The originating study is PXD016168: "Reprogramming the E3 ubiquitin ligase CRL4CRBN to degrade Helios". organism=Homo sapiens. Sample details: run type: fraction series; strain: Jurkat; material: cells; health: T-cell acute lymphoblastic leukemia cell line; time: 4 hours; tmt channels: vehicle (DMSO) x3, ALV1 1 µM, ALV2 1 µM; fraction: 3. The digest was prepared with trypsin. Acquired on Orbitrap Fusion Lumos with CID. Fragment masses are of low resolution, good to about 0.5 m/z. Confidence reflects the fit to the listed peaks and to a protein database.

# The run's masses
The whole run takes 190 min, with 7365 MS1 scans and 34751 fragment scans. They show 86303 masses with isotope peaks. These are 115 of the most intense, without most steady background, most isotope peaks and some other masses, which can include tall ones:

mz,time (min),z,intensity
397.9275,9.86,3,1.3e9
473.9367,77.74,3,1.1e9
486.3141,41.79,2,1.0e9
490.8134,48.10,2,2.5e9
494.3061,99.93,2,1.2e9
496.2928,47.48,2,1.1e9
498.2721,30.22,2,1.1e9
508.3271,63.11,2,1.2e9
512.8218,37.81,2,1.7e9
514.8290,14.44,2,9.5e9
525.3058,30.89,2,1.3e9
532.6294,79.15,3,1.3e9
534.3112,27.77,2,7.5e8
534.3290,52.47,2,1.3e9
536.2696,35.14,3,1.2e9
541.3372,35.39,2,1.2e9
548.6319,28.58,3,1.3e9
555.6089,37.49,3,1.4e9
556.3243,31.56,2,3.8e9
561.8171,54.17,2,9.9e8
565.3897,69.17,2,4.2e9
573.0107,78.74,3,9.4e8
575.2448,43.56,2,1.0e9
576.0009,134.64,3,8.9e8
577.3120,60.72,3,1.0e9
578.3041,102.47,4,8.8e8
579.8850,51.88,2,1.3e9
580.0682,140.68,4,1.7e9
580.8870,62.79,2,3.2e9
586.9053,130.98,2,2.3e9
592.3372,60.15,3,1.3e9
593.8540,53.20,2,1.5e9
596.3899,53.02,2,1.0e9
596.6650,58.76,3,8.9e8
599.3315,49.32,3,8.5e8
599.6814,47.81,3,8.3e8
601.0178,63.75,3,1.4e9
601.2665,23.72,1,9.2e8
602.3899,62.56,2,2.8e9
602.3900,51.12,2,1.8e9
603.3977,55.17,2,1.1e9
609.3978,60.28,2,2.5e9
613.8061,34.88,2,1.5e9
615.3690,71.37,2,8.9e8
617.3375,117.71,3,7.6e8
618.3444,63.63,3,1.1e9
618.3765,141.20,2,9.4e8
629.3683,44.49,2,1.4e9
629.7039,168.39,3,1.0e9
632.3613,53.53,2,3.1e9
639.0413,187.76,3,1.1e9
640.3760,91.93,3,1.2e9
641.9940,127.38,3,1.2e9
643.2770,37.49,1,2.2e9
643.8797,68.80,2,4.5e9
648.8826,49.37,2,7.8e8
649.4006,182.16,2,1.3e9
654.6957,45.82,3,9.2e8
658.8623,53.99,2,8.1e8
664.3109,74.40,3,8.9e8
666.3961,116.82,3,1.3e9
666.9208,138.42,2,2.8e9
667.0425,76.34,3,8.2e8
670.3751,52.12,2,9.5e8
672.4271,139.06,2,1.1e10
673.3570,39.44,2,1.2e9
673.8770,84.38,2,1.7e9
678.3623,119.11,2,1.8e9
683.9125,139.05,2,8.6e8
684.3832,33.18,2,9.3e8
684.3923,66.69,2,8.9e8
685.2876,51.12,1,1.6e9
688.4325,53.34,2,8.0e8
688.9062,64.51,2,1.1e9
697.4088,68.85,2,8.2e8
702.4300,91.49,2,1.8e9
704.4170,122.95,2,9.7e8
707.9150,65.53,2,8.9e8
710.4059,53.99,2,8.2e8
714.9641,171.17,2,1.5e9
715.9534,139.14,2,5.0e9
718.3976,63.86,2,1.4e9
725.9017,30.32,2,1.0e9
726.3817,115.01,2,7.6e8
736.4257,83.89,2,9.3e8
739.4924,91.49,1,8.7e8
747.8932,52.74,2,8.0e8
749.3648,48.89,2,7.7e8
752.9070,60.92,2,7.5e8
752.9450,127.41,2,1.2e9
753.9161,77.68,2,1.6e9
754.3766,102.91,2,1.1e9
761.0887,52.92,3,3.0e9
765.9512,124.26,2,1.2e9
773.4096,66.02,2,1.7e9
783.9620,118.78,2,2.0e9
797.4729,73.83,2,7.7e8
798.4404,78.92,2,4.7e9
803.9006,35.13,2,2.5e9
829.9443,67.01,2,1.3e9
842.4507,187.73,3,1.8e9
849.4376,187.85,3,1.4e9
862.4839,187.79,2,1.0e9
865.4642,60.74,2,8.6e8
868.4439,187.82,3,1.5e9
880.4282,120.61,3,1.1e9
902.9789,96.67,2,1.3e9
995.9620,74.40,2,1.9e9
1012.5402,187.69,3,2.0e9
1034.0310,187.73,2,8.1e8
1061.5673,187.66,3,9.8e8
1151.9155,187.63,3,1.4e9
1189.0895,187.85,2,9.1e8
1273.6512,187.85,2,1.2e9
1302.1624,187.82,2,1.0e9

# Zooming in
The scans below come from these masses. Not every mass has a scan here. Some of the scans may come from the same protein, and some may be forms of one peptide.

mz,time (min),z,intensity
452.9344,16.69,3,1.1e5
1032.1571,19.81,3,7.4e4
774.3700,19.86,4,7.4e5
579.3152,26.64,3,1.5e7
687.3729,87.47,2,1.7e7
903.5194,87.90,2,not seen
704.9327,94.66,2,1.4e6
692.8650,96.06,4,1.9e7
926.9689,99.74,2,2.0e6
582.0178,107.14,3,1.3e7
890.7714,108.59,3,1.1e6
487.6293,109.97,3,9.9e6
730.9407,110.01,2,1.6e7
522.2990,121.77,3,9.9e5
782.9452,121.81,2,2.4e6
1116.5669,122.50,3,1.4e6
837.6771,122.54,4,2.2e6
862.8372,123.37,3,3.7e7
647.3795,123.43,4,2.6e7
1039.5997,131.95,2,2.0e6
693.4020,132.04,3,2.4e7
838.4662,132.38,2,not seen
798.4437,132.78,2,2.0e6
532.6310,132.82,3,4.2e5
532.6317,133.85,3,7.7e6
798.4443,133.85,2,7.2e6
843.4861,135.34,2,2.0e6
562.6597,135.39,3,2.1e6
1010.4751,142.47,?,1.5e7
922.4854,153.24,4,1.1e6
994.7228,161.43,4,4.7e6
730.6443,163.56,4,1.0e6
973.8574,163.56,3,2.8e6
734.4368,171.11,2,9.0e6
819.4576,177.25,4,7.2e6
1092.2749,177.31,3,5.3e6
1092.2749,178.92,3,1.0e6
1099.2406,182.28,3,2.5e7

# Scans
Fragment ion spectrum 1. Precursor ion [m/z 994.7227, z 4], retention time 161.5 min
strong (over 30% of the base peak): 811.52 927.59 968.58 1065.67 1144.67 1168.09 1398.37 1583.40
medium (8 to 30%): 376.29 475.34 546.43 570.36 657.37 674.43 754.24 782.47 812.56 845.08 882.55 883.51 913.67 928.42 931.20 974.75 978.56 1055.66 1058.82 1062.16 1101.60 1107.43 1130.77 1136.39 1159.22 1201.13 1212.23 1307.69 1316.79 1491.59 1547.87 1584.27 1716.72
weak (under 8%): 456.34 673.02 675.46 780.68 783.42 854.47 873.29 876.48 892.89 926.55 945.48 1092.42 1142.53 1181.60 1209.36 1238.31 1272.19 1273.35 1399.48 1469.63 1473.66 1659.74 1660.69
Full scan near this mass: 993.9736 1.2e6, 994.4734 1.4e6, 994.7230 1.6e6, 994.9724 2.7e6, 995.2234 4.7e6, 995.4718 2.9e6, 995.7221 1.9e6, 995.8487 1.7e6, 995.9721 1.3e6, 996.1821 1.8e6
Putative peptide: [TMT6plex]-LINPDGSESGC[Carbamidomethyl]GGWGHMMGDEGSAYWIAHQAVK[TMT6plex] (99%)
Fragment assignments:
y1	376.29
y2	475.34
y3	546.43
y4	674.43
y5	811.52
y6	882.55
y9(2+)	673.02
y12(2+)	780.68
y13(2+)	845.08
y15(2+)	931.20
y17(2+)	1062.16
y18(2+)	1130.77
y18(3+)	754.24
y19(2+)	1159.22
y22(3+)	873.29
y24(3+)	945.48
y25(3+)	974.75
y28(3+)	1065.67
y32(3+)	1212.23
b2	456.34
b3	570.36
b5	782.47
b7	926.55
b8	1055.66
b9	1142.53
b13	1473.66
b14	1659.74
b15	1716.72
b16(2+)	927.59
b18(2+)	1058.82
b20(2+)	1144.67
b21(2+)	1209.36
b24(2+)	1316.79
b25(2+)	1398.37
b26(2+)	1491.59
b27(2+)	1547.87
b28(2+)	1583.40
b29(3+)	1101.60
b31(3+)	1168.09
y4-NH3	657.37
y7-NH3	978.56
b24-H2O(2+)	1307.69
y4 13C	675.46
b5 13C	783.42
y5 13C	812.56
y6 13C	883.51
b14 13C	1660.69

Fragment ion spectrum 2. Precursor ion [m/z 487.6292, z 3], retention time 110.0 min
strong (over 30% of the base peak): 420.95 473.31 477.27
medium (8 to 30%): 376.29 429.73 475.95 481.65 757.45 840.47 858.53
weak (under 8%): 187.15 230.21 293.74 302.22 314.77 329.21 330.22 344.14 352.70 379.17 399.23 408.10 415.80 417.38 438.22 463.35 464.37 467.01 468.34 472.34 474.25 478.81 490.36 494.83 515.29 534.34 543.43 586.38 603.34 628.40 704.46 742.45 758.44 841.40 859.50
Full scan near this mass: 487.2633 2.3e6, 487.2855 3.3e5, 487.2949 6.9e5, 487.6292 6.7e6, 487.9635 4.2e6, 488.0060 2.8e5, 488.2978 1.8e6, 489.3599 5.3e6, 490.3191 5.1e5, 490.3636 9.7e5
Putative peptide: [TMT6plex]-GDILETLNK[TMT6plex] (99%)
Fragment assignments:
y1	376.29
y2	490.36
y3	603.34
y3(2+)	302.22
y4	704.46
y4(2+)	352.70
y5(2+)	417.38
b3	515.29
b4	628.40
b5	757.45
b5(2+)	379.17
b6	858.53
b6(2+)	429.73
b8(2+)	543.43
y2-H2O	472.34
b6-H2O	840.47
b6-H2O(2+)	420.95
b7-H2O(2+)	477.27
b8-H2O(2+)	534.34
y2-NH3 or y6(2+)	473.31
prec-H2O(3+)	481.65
b5 13C	758.44
b6-H2O 13C	841.40
b6 13C	859.50

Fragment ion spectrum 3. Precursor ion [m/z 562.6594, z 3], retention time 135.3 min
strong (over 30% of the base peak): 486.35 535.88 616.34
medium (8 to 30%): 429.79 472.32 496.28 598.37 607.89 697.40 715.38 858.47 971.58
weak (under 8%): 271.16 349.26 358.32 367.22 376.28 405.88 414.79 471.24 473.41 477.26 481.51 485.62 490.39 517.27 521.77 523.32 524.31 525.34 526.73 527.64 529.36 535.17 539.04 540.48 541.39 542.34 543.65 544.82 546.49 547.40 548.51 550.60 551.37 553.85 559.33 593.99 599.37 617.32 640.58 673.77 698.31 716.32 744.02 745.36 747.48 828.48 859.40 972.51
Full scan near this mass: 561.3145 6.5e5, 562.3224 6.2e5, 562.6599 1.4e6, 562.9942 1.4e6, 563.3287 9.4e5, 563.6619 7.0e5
Putative peptide: [TMT6plex]-GEISELLVGSPSIR (99%)
Fragment assignments:
y4	472.32
y7	715.38
y8	828.48
y8(2+)	414.79
b3	529.36
b5	745.36
b6	858.47
b6(2+)	429.79
b7	971.58
b7(2+)	486.35
b10(2+)	607.89
y5-H2O	541.39
y7-H2O	697.40
y10(2+) or b8(2+)	535.88
b4-H2O or y6-H2O	598.37
y6 or b4	616.34
y4 13C	473.41
y7-H2O 13C	698.31
y7 13C	716.32
b6 13C	859.40
b7 13C	972.51

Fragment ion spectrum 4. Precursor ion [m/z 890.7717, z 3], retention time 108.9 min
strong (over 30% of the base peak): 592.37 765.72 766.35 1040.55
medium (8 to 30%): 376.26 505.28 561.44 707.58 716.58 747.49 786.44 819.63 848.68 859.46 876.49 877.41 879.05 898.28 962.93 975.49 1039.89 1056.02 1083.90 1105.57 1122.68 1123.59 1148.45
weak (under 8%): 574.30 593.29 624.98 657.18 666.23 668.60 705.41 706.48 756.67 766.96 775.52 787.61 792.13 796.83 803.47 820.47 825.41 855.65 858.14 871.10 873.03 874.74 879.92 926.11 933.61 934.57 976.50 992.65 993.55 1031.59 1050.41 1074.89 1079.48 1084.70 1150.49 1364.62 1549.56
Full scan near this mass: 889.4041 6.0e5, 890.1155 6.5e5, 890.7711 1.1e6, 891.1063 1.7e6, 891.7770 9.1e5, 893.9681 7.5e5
Putative peptide: none found

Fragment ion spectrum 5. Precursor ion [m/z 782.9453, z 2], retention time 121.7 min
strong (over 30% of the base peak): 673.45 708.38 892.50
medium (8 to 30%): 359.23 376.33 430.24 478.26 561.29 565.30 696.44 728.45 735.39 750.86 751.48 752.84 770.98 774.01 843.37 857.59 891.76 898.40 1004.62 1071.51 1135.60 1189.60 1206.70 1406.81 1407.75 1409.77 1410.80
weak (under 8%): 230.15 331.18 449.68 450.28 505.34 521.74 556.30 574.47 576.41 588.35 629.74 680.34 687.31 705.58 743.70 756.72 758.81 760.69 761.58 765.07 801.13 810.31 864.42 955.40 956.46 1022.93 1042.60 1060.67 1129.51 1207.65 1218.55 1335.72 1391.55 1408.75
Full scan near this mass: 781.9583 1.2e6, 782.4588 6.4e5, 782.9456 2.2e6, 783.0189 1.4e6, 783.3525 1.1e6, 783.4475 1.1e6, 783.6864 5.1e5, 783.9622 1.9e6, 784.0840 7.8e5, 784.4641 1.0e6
Putative peptide: [TMT6plex]-EAMFALPAEK[TMT6plex] (99%)
Fragment assignments:
y1	376.33
y2	505.34
y3	576.41
y4	673.45
y6	857.59
y7	1004.62
y8	1135.60
y9	1206.70
b1	359.23
b2	430.24
b3	561.29
b4	708.38
b6	892.50
b8	1060.67
b9	1189.60
b8-H2O	1042.60
a1	331.18
a4	680.34
a6	864.42
prec-H2O(2+)	774.01
y9 13C	1207.65

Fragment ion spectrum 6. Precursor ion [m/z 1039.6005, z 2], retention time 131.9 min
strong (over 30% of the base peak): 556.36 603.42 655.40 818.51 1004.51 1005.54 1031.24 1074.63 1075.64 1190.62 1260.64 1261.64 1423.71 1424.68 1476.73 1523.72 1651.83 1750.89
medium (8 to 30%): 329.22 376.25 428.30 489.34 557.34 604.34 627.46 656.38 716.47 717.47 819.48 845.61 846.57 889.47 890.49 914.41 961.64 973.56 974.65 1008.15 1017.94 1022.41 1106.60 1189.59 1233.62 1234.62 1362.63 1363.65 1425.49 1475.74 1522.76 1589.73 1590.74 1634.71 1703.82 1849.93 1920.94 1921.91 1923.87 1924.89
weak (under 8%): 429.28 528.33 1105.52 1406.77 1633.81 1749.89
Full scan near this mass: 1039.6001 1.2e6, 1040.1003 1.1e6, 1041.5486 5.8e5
Putative peptide: [TMT6plex]-VVQVYADTQEINLK[TMT6plex] (99%)
Fragment assignments:
y1	376.25
y2	489.34
y3	603.42
y4	716.47
y5	845.61
y6	973.56
y7	1074.63
y8	1189.59
y9	1260.64
y10	1423.71
y11	1522.76
y13	1749.89
b1	329.22
b2	428.30
b3	556.36
b4	655.40
b5	818.51
b6	889.47
b7	1004.51
b8	1105.52
b9	1233.62
b10	1362.63
b11	1475.74
b12	1589.73
y10-NH3	1406.77
y12-NH3	1633.81
a3	528.33
a4	627.46
b2 13C	429.28
b3 13C	557.34
y3 13C	604.34
b4 13C	656.38
y4 13C	717.47
b5 13C	819.48
y5 13C	846.57

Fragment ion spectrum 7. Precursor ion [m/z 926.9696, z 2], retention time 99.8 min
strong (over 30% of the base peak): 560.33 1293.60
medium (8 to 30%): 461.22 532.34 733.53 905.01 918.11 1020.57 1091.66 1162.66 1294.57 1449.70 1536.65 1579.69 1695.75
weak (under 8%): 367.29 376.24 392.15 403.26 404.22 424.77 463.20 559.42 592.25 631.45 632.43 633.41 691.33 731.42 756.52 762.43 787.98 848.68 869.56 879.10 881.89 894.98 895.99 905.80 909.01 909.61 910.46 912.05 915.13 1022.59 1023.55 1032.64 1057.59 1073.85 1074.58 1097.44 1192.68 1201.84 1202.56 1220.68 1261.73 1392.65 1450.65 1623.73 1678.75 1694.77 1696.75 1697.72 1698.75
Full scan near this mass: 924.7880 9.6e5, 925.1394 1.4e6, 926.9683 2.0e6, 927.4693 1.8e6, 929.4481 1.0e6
Putative peptide: [TMT6plex]-SSGVPVD[Dehydrated]GFYTEEVR (85%)
Fragment assignments:
y3	403.26
y9	1097.44
y11	1293.60
y12	1392.65
y13	1449.70
y14	1536.65
b2	404.22
b3	461.22
b4	560.33
b6	756.52
b8	910.46
b9	1057.59
b10	1220.68
b12	1450.65
b13	1579.69
b14	1678.75
b10-H2O	1202.56
a2	376.24
y4 or a4	532.34
prec-H2O(2+)	918.11
y11 13C	1294.57

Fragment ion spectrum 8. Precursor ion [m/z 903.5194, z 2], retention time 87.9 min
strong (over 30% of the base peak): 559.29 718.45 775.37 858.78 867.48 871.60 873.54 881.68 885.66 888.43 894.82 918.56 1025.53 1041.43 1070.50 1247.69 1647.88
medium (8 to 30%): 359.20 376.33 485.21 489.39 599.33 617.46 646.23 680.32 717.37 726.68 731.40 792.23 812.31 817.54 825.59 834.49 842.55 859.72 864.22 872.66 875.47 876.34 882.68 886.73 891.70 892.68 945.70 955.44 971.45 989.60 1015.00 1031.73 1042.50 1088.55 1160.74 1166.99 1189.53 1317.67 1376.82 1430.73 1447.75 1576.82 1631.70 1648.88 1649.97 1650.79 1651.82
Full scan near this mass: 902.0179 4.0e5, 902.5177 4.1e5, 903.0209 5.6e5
Putative peptide: [TMT6plex]-EAESELTVTQLK[TMT6plex] (99%)
Fragment assignments:
y1	376.33
y2	489.39
y3	617.46
y4	718.45
y5	817.54
y6	918.56
y7	1031.73
y8	1160.74
y9	1247.69
y10	1376.82
y11	1447.75
b1	359.20
b3	559.29
b4	646.23
b5	775.37
b6	888.43
b7	989.60
b8	1088.55
b9	1189.53
b10	1317.67
b11	1430.73
y3-H2O	599.33
b7-H2O	971.45
b8-H2O	1070.50
prec-H2O(2+)	894.82

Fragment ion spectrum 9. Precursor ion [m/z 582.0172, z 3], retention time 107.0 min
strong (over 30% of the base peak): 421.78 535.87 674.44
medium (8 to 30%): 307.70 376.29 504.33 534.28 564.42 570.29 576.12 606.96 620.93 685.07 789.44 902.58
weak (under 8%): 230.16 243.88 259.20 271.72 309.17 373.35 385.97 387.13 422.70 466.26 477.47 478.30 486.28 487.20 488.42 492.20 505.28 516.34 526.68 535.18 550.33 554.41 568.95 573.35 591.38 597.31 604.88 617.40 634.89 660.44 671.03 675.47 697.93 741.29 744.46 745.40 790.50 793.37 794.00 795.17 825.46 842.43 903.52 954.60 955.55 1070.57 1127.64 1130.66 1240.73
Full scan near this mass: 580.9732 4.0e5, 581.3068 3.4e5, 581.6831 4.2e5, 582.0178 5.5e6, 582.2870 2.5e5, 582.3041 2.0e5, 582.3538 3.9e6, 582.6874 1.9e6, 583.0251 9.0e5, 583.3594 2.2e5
Putative peptide: [TMT6plex]-RLDLDIDGLQK[TMT6plex] (99%)
Fragment assignments:
y1	376.29
y2	504.33
y3	617.40
y4	674.44
y5	789.44
y6	902.58
y8	1130.66
b3(2+)	307.70
b5	842.43
b5(2+)	421.78
b6(2+)	478.30
b7	1070.57
b7(2+)	535.87
b8	1127.64
b8(2+)	564.42
b9	1240.73
b9(2+)	620.93
b10(2+)	685.07
b3-NH3	597.31
b5-NH3	825.46
prec-H2O(3+)	576.12
y2 13C	505.28
y4 13C	675.47
y5 13C	790.50
y6 13C	903.52

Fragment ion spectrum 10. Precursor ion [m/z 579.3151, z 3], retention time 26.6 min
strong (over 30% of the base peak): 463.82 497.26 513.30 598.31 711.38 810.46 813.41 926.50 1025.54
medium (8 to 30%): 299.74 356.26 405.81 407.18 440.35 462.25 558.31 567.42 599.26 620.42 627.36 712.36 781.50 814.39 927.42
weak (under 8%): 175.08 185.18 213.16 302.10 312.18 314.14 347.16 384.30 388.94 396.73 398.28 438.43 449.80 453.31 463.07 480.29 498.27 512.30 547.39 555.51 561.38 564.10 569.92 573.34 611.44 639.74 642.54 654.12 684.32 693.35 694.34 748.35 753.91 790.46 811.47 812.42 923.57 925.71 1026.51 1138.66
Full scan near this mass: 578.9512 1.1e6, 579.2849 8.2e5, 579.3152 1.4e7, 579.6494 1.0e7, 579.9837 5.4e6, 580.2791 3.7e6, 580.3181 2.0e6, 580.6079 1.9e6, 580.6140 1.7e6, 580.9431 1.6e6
Putative peptide: [TMT6plex]-PGQDGEIVITGQHR (99%)
Fragment assignments:
y1	175.08
y2	312.18
y3	440.35
y4	497.26
y5	598.31
y5(2+)	299.74
y6	711.38
y7	810.46
y7(2+)	405.81
y8	923.57
y8(2+)	462.25
y10(2+)	555.51
b2	384.30
b3	512.30
b4	627.36
b5	684.32
b6	813.41
b6(2+)	407.18
b7	926.50
b7(2+)	463.82
b8	1025.54
b8(2+)	513.30
b9	1138.66
b9(2+)	569.92
b10(2+)	620.42
b13(2+)	781.50
y6-H2O	693.35
y7-H2O(2+)	396.73
y8-H2O(2+)	453.31
b10-H2O(2+)	611.44
a2 or y6(2+)	356.26
y4 13C	498.27
y5 13C	599.26
y6 13C	712.36
y7 13C	811.47
b6 13C	814.39
b7 13C	927.42
b8 13C	1026.51

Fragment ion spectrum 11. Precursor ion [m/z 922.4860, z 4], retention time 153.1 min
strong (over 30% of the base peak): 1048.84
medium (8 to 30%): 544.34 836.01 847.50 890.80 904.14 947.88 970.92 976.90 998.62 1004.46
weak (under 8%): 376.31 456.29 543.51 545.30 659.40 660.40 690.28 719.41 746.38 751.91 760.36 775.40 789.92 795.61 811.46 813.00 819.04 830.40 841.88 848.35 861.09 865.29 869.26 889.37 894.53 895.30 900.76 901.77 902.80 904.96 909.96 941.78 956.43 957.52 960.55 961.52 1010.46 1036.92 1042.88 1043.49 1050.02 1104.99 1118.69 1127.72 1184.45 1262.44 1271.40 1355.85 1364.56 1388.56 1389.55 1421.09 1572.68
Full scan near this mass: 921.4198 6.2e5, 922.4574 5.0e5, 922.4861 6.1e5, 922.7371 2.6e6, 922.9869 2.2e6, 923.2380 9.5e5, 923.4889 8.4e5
Putative peptide: [TMT6plex]-SSTFLSHSISNQANVHQSVISSWLSTDPAK[TMT6plex] (99%)
Fragment assignments:
y3	544.34
y4	659.40
y5	760.36
y6	847.50
y7	960.55
b19(2+)	1127.72
b20(2+)	1184.45
b24(3+)	947.88
b25(3+)	976.90
b27(3+)	1048.84
b23-H2O(3+) or b23-NH3(3+)	904.14
y3 13C	545.30
y4 13C	660.40
y6 13C	848.35
y7 13C	961.52

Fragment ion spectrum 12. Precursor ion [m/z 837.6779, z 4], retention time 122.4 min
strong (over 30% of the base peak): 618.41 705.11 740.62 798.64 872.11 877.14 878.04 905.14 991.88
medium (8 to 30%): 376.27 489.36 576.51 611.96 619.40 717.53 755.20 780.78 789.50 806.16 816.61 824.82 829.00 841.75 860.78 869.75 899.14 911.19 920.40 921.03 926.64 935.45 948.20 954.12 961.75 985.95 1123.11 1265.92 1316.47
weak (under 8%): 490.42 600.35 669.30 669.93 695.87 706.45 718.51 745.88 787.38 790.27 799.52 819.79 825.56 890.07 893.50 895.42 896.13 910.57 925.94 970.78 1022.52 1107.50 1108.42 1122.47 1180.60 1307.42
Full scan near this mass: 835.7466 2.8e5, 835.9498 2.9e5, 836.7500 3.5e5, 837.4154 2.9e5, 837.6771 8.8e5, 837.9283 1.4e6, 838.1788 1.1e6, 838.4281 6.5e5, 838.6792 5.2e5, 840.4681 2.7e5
Putative peptide: [TMT6plex]-VTYSNVEEADAAMAASPHAVDGNTVELK[TMT6plex] (99%)
Fragment assignments:
y1	376.27
y2	489.36
y3	618.41
y4	717.53
y11(2+)	706.45
y12(2+)	755.20
y13(2+)	798.64
y15(2+)	869.75
y16(2+)	935.45
y17(2+)	970.78
b6	893.50
b7	1022.52
b9(2+)	611.96
b11(2+)	705.11
b12(2+)	740.62
b14(2+)	841.75
b15(2+)	877.14
b16(2+)	920.40
b20(2+)	1122.47
b23(2+)	1265.92
b24(2+)	1316.47
y3-H2O	600.35
y17-H2O(2+)	961.75
y2 13C	490.42
y3 13C	619.40
y4 13C	718.51

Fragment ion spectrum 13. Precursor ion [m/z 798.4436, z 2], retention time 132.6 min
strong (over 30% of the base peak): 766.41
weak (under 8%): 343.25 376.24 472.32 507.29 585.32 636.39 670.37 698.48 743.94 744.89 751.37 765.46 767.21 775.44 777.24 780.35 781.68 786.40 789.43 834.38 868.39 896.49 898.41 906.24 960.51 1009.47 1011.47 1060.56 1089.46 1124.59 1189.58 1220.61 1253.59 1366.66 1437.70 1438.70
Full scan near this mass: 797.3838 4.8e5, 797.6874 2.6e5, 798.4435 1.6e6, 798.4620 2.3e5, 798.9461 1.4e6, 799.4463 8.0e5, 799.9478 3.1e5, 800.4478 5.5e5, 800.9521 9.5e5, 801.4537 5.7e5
Putative peptide: [TMT6plex]-LELIM[Oxidation]DEMK[TMT6plex] (99%)
Fragment assignments:
y1	376.24
y2	507.29
y3	636.39
b2	472.32
b3	585.32
b4	698.48
b6	960.51
b8	1220.61
prec-H2O(2+)	789.43

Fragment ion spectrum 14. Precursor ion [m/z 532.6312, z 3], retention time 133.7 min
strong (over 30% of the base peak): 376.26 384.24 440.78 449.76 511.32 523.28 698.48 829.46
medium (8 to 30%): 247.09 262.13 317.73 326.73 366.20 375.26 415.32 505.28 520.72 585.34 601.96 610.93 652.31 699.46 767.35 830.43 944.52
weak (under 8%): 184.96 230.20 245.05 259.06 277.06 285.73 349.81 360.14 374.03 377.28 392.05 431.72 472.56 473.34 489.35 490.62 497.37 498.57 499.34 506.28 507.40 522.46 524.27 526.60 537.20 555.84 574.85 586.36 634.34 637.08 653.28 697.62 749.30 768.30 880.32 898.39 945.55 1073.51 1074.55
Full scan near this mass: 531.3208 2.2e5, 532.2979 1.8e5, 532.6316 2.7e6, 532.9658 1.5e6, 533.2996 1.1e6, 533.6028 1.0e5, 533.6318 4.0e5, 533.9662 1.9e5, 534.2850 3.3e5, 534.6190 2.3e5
The same neutral mass as scan 13, at another charge. A modification may sit on another residue here, which would move the fragments between the two sites. Recurring here: that scan's b3, b4 and y1.
Putative peptide: [TMT6plex]-LELIMDEM[Oxidation]K[TMT6plex] (99%)
Fragment assignments:
y1	376.26
y2	523.28
y2(2+)	262.13
y3	652.31
y3(2+)	326.73
y4	767.35
y4(2+)	384.24
y5	898.39
y5(2+)	449.76
b3	585.34
b4	698.48
b4(2+)	349.81
b5	829.46
b5(2+)	415.32
b6	944.52
b7	1073.51
b8(2+)	610.93
y2-H2O	505.28
y3-H2O	634.34
y4-H2O	749.30
y4-H2O(2+)	375.26
y5-H2O(2+)	440.78
b8-H2O(2+)	601.96
prec-H2O(3+)	526.60
y1 13C	377.28
y2 13C	524.27
b3 13C	586.36
y3 13C	653.28
b4 13C	699.46
y4 13C	768.30
b5 13C	830.43
b6 13C	945.55
b7 13C	1074.55

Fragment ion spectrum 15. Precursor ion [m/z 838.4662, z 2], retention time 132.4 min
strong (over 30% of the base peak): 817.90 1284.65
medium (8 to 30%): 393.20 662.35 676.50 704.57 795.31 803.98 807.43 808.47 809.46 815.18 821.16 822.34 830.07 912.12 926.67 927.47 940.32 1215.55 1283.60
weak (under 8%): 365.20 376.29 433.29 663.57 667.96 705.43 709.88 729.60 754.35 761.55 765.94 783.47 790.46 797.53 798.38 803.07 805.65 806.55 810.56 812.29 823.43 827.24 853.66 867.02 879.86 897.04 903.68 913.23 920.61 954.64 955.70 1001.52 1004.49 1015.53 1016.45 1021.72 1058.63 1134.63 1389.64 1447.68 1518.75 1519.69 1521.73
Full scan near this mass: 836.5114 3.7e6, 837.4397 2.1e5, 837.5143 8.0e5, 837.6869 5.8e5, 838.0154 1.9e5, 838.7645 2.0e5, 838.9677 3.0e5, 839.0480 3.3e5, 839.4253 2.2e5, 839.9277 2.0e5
Putative peptide: [TMT6plex]-YPSVLNLNEELR (90%)
Fragment assignments:
y11	1283.60
b1	393.20
b4	676.50
b6	903.68
a1	365.20
a5	761.55

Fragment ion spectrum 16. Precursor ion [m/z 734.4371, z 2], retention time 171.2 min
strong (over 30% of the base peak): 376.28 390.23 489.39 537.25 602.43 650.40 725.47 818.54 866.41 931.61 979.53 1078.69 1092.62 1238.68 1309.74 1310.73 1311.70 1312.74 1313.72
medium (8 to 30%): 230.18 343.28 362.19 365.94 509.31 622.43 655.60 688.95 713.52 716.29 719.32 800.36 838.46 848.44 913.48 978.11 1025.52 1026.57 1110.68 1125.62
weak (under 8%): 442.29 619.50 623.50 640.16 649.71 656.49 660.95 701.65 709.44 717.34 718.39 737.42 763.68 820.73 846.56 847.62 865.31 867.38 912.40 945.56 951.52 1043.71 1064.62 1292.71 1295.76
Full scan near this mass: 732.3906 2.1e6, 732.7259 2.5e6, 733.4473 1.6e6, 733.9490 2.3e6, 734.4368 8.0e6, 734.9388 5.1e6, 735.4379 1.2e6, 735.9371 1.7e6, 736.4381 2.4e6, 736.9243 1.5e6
Putative peptide: [TMT6plex]-C[Carbamidomethyl]FLSELIK[TMT6plex] (99%)
Fragment assignments:
y1	376.28
y2	489.39
y3	602.43
y5	818.54
y6	931.61
y7	1078.69
b1	390.23
b2	537.25
b3	650.40
b4	737.42
b5	866.41
b6	979.53
b7	1092.62
y4-H2O	713.52
b4-H2O	719.32
b5-H2O	848.44
a1	362.19
a2	509.31
a3	622.43
a4	709.44
a5	838.46
a6	951.52
a7	1064.62
prec-H2O(2+)	725.47
b5 13C	867.38

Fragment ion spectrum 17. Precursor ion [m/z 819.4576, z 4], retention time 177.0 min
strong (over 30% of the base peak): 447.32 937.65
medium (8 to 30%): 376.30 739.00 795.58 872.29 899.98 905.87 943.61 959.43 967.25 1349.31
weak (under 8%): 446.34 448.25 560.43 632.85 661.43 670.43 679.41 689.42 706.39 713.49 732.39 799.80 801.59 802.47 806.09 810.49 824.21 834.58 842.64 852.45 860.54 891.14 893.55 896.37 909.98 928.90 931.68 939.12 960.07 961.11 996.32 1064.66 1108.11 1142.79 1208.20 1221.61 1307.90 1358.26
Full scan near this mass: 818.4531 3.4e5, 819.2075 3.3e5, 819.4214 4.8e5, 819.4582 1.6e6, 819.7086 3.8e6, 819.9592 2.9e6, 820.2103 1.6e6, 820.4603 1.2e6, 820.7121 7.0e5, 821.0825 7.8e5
Putative peptide: [TMT6plex]-NHLPQDSQDLVLGGDVPISSIQATIAK[TMT6plex] (99%)
Fragment assignments:
y1	376.30
y2	447.32
y3	560.43
y4	661.43
y6	860.54
y16(2+)	899.98
b10(2+)	689.42
b11(2+)	739.00
b12(2+)	795.58
b14(2+)	852.45
b15(2+)	909.98
b16(2+)	959.43
b18(2+)	1064.66
b21(2+)	1208.20
b24(2+)	1358.26
y15-H2O(2+)	834.58
y16-H2O(2+)	891.14
b5-H2O	801.59
b20-H2O(2+)	1142.79
b24-H2O(2+)	1349.31
y2 13C	448.25
b5-H2O 13C	802.47

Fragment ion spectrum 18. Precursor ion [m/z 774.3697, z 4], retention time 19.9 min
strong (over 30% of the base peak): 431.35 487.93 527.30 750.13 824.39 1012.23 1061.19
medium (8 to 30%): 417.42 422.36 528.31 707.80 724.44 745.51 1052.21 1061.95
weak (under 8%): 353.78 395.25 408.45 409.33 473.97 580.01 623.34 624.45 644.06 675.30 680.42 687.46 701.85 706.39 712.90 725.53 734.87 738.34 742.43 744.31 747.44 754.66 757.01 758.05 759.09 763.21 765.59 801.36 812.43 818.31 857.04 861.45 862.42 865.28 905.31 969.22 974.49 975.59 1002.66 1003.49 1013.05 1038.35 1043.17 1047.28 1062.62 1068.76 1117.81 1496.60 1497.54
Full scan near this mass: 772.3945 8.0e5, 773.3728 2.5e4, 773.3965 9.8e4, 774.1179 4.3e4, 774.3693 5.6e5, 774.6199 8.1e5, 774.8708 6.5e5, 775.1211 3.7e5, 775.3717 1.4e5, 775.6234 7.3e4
Putative peptide: [TMT6plex]-APPQTHLPSGASSGTGSASATHGGGS[Phospho]PPGTR (95%)
Fragment assignments:
y5	527.30
y9	865.28
y24(2+)	1061.19
y24(3+)	707.80
y25(3+)	745.51
b4	623.34
b5	724.44
b6(2+)	431.35
b7	974.49
b7(2+)	487.93
b9(2+)	580.01
b12(2+)	687.46
b21(2+)	1047.28
y19-H3PO4(2+)	812.43
y24-H2O(2+)	1052.21
y25-H3PO4(2+)	1068.76
b5-H2O	706.39
b6-H2O(2+)	422.36
b26-H3PO4(3+)	824.39
y23(2+) or y24-H3PO4(2+)	1012.23
prec-H3PO4(4+)	750.13
y5 13C	528.31
b4 13C	624.45
b5 13C	725.53
b7 13C	975.59

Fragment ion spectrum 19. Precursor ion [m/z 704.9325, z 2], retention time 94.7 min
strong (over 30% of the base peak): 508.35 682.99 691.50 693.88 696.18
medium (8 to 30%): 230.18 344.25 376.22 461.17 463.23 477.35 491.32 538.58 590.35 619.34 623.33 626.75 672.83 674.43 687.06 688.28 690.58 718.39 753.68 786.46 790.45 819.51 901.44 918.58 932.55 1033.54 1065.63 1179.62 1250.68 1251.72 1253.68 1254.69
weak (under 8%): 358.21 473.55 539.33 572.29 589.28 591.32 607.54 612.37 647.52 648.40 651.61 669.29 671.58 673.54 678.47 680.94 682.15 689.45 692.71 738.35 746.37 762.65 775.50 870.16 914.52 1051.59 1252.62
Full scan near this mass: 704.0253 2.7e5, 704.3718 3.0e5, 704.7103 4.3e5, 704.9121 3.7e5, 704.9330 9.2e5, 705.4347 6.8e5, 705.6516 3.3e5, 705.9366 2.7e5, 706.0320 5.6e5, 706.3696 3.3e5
Putative peptide: [TMT6plex]-NFQVTLTK[TMT6plex] (99%)
Fragment assignments:
y1	376.22
y2	477.35
y3	590.35
y4	691.50
y5	790.45
y6	918.58
y7	1065.63
b1	344.25
b2	491.32
b3	619.34
b4	718.39
b5	819.51
b6	932.55
b7	1033.54
y1-H2O	358.21
y4-H2O	673.54
y4-NH3	674.43
b6-H2O	914.52
a2	463.23
prec-H2O(2+)	696.18

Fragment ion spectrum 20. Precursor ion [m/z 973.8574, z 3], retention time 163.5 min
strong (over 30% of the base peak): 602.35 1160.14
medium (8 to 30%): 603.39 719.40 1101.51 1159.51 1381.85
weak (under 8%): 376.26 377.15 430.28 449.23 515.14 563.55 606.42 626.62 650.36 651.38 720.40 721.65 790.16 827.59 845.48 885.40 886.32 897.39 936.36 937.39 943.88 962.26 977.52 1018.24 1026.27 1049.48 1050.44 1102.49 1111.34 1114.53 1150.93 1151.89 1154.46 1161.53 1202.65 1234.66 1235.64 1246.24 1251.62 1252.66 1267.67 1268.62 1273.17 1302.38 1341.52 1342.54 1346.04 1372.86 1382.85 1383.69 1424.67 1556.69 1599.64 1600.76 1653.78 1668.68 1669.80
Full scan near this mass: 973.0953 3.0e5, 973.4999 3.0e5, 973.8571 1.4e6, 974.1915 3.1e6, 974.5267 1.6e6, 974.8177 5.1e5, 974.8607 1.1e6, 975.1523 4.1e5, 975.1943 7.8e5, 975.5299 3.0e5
Putative peptide: [TMT6plex]-SLSSDGC[Carbamidomethyl]IYETLIPIRPADPEK[TMT6plex] (99%)
Fragment assignments:
y1	376.26
y3	602.35
y9	1251.62
y12(2+)	790.16
y17(2+)	1101.51
y21(2+)	1302.38
b2	430.28
b5	719.40
b7	936.36
b8	1049.48
b13	1668.68
b19(2+)	1159.51
y1 13C	377.15
y3 13C	603.39
b5 13C	720.40
b7 13C	937.39
b8 13C	1050.44
y9 13C	1252.66
b13 13C	1669.80

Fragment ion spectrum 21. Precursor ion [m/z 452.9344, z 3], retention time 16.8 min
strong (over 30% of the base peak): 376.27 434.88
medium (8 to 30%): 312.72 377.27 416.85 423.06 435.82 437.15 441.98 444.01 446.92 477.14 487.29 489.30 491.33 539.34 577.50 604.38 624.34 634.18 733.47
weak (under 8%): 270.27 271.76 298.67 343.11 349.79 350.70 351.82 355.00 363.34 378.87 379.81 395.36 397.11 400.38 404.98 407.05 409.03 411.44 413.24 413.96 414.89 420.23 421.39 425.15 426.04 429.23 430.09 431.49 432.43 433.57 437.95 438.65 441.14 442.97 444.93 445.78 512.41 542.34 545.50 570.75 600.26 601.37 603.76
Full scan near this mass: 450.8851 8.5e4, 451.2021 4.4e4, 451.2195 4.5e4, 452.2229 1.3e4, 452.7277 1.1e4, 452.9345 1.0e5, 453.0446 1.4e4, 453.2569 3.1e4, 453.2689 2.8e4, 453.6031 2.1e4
Putative peptide: [TMT6plex]-SVAHEDIK[TMT6plex] (95%)
Fragment assignments:
y1	376.27
y2	489.30
y3	604.38
y4	733.47
b3	487.29
b4	624.34
b4(2+)	312.72
b6(2+)	434.88
b7(2+)	491.33
prec-H2O(3+)	446.92

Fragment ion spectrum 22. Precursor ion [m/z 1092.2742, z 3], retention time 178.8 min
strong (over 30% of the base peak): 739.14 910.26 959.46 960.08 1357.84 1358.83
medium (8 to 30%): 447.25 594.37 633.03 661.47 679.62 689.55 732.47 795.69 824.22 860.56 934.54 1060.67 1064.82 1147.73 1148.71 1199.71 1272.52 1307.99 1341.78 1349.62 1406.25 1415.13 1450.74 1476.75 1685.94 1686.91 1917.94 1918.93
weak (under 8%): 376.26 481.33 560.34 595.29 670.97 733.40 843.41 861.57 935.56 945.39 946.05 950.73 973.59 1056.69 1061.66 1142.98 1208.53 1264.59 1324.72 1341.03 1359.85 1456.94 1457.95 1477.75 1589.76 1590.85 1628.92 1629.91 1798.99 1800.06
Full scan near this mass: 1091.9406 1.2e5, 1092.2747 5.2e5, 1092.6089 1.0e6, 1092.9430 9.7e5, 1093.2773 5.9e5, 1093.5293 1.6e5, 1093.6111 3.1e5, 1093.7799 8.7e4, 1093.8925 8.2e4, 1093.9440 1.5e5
The same neutral mass as scan 17, at another charge, but 2 min later. Shared peaks include that scan's b15(2+), b16(2+), b18(2+), y1, y2, y3, y4 and y6.
Putative peptide: [TMT6plex]-NHLPQDSQDLVLGGDVPISSIQATIAK[TMT6plex] (99%)
Fragment assignments:
y1	376.26
y2	447.25
y3	560.34
y4	661.47
y5	732.47
y6	860.56
y7	973.59
y8	1060.67
y9	1147.73
y11	1357.84
y11(2+)	679.62
y12	1456.94
y15	1685.94
y16	1798.99
b2	481.33
b3	594.37
b6	934.54
b9	1264.59
b9(2+)	633.03
b10(2+)	689.55
b11	1476.75
b11(2+)	739.14
b12	1589.76
b12(2+)	795.69
b13(2+)	824.22
b15(2+)	910.26
b16	1917.94
b16(2+)	959.46
b18(2+)	1064.82
b22(2+)	1272.52
b23(2+)	1307.99
b25(2+)	1415.13
b26(2+)	1450.74
b13-NH3	1629.91
b14-NH3	1686.91
b16-H2O(2+)	950.73
b25-NH3(2+) or b25-H2O(2+)	1406.25
b3 13C	595.29
y5 13C	733.40
y6 13C	861.57
b6 13C	935.56
y8 13C	1061.66
y9 13C	1148.71
y11 13C	1358.83
y12 13C	1457.95
b11 13C	1477.75
b12 13C	1590.85
y16 13C	1800.06
b16 13C	1918.93

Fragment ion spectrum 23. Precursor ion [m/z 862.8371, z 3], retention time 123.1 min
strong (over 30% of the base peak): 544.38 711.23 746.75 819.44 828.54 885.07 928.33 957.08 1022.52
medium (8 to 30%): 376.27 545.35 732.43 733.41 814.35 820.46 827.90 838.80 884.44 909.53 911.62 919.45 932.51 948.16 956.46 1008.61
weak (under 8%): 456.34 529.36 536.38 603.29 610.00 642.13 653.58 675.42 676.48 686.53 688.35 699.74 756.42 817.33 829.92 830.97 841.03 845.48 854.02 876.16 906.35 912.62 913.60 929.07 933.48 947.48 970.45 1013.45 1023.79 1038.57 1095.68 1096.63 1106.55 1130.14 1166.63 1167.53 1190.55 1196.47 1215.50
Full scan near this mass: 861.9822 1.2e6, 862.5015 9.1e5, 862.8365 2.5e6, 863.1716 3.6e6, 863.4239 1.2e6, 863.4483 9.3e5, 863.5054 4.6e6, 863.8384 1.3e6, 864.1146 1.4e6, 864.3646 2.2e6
Putative peptide: [TMT6plex]-VK[TMT6plex]PQPPLSDAYLSGMPAK[TMT6plex] (99%)
Fragment assignments:
y1	376.27
y3	544.38
y4	675.42
y5	732.43
y6	819.44
y7	932.51
y8	1095.68
y9	1166.63
y14(2+)	838.80
b2	686.53
b4	911.62
b4(2+)	456.34
b5	1008.61
b7(2+)	610.00
b9(2+)	711.23
b10(2+)	746.75
b11(2+)	827.90
b12(2+)	884.44
b13(2+)	928.33
b14(2+)	956.46
b15(2+)	1022.52
b13-H2O(2+) or b13-NH3(2+)	919.45
y3 13C	545.35
y4 13C	676.48
y5 13C	733.41
y6 13C	820.46
b4 13C	912.62
y7 13C	933.48
y8 13C	1096.63

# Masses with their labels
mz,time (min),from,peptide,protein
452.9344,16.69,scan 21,[TMT6plex]-SVAHEDIK[TMT6plex],PTPN23
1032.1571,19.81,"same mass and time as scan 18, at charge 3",[TMT6plex]-APPQTHLPSGASSGTGSASATHGGGS[Phospho]PPGTR,BAG6
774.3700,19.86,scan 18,[TMT6plex]-APPQTHLPSGASSGTGSASATHGGGS[Phospho]PPGTR,BAG6
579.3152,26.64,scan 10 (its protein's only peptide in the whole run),[TMT6plex]-PGQDGEIVITGQHR,ASCC1 (rests on one peptide)
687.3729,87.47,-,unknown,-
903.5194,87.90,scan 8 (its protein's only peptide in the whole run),[TMT6plex]-EAESELTVTQLK[TMT6plex],SLC4A1AP (rests on one peptide)
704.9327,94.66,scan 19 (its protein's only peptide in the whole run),[TMT6plex]-NFQVTLTK[TMT6plex],IFT80 (rests on one peptide)
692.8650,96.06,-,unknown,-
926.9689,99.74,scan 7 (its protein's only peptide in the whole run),[TMT6plex]-SSGVPVD[Dehydrated]GFYTEEVR,NTPCR (rests on one peptide)
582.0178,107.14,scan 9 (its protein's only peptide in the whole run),[TMT6plex]-RLDLDIDGLQK[TMT6plex],CCP110 (rests on one peptide)
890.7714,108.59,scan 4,unknown,-
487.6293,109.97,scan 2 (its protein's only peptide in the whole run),[TMT6plex]-GDILETLNK[TMT6plex],MIDEAS (rests on one peptide)
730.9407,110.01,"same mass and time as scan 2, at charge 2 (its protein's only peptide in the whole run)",[TMT6plex]-GDILETLNK[TMT6plex],MIDEAS (rests on one peptide)
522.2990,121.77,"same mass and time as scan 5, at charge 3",[TMT6plex]-EAMFALPAEK[TMT6plex],DAAM1
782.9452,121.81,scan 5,[TMT6plex]-EAMFALPAEK[TMT6plex],DAAM1
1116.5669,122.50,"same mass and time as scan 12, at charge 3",[TMT6plex]-VTYSNVEEADAAMAASPHAVDGNTVELK[TMT6plex],HNRNPA0
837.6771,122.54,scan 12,[TMT6plex]-VTYSNVEEADAAMAASPHAVDGNTVELK[TMT6plex],HNRNPA0
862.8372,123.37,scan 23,[TMT6plex]-VK[TMT6plex]PQPPLSDAYLSGMPAK[TMT6plex],BAG6
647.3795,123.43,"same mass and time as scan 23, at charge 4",[TMT6plex]-VK[TMT6plex]PQPPLSDAYLSGMPAK[TMT6plex],BAG6
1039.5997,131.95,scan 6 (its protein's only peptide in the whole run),[TMT6plex]-VVQVYADTQEINLK[TMT6plex],TRIM33 (rests on one peptide)
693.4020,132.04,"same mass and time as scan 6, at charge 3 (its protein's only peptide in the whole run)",[TMT6plex]-VVQVYADTQEINLK[TMT6plex],TRIM33 (rests on one peptide)
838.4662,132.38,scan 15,[TMT6plex]-YPSVLNLNEELR,DAAM1
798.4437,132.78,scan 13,[TMT6plex]-LELIM[Oxidation]DEMK[TMT6plex],PUM3
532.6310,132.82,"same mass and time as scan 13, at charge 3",[TMT6plex]-LELIM[Oxidation]DEMK[TMT6plex],PUM3
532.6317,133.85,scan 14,[TMT6plex]-LELIMDEM[Oxidation]K[TMT6plex],PUM3
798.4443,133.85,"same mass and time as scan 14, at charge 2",[TMT6plex]-LELIMDEM[Oxidation]K[TMT6plex],PUM3
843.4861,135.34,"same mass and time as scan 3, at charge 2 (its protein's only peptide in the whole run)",[TMT6plex]-GEISELLVGSPSIR,BSDC1 (rests on one peptide)
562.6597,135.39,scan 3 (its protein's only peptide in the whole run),[TMT6plex]-GEISELLVGSPSIR,BSDC1 (rests on one peptide)
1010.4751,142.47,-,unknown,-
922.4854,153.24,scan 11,[TMT6plex]-SSTFLSHSISNQANVHQSVISSWLSTDPAK[TMT6plex],NUP43
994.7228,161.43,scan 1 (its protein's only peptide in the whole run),[TMT6plex]-LINPDGSESGC[Carbamidomethyl]GGWGHMMGDEGSAYWIAHQAVK[TMT6plex],NAGK (rests on one peptide)
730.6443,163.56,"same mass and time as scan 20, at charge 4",[TMT6plex]-SLSSDGC[Carbamidomethyl]IYETLIPIRPADPEK[TMT6plex],NOL11
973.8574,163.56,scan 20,[TMT6plex]-SLSSDGC[Carbamidomethyl]IYETLIPIRPADPEK[TMT6plex],NOL11
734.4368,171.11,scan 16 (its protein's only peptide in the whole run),[TMT6plex]-C[Carbamidomethyl]FLSELIK[TMT6plex],FAM86B1 (or a close relative) (rests on one peptide)
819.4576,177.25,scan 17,[TMT6plex]-NHLPQDSQDLVLGGDVPISSIQATIAK[TMT6plex],PTPN23
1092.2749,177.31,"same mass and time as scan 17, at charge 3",[TMT6plex]-NHLPQDSQDLVLGGDVPISSIQATIAK[TMT6plex],PTPN23
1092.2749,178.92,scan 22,[TMT6plex]-NHLPQDSQDLVLGGDVPISSIQATIAK[TMT6plex],PTPN23
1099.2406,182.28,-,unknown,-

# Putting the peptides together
- Scans 5 and 15: 2 peptides of Disheveled-associated activator of morphogenesis 1 (DAAM1, Q9Y4D1). These scans cover residues 72-81 and 868-879 of its 1078 residues.
- Scans 17, 21 and 22: 2 peptides of Tyrosine-protein phosphatase non-receptor type 23 (PTPN23, Q9H3S7). These scans cover residues 104-111 and 1478-1504 of its 1636 residues.
- Scans 18 and 23: 2 peptides of Large proline-rich protein BAG6 (BAG6, P46379). These scans cover residues 88-118 and 1032-1049 of its 1132 residues.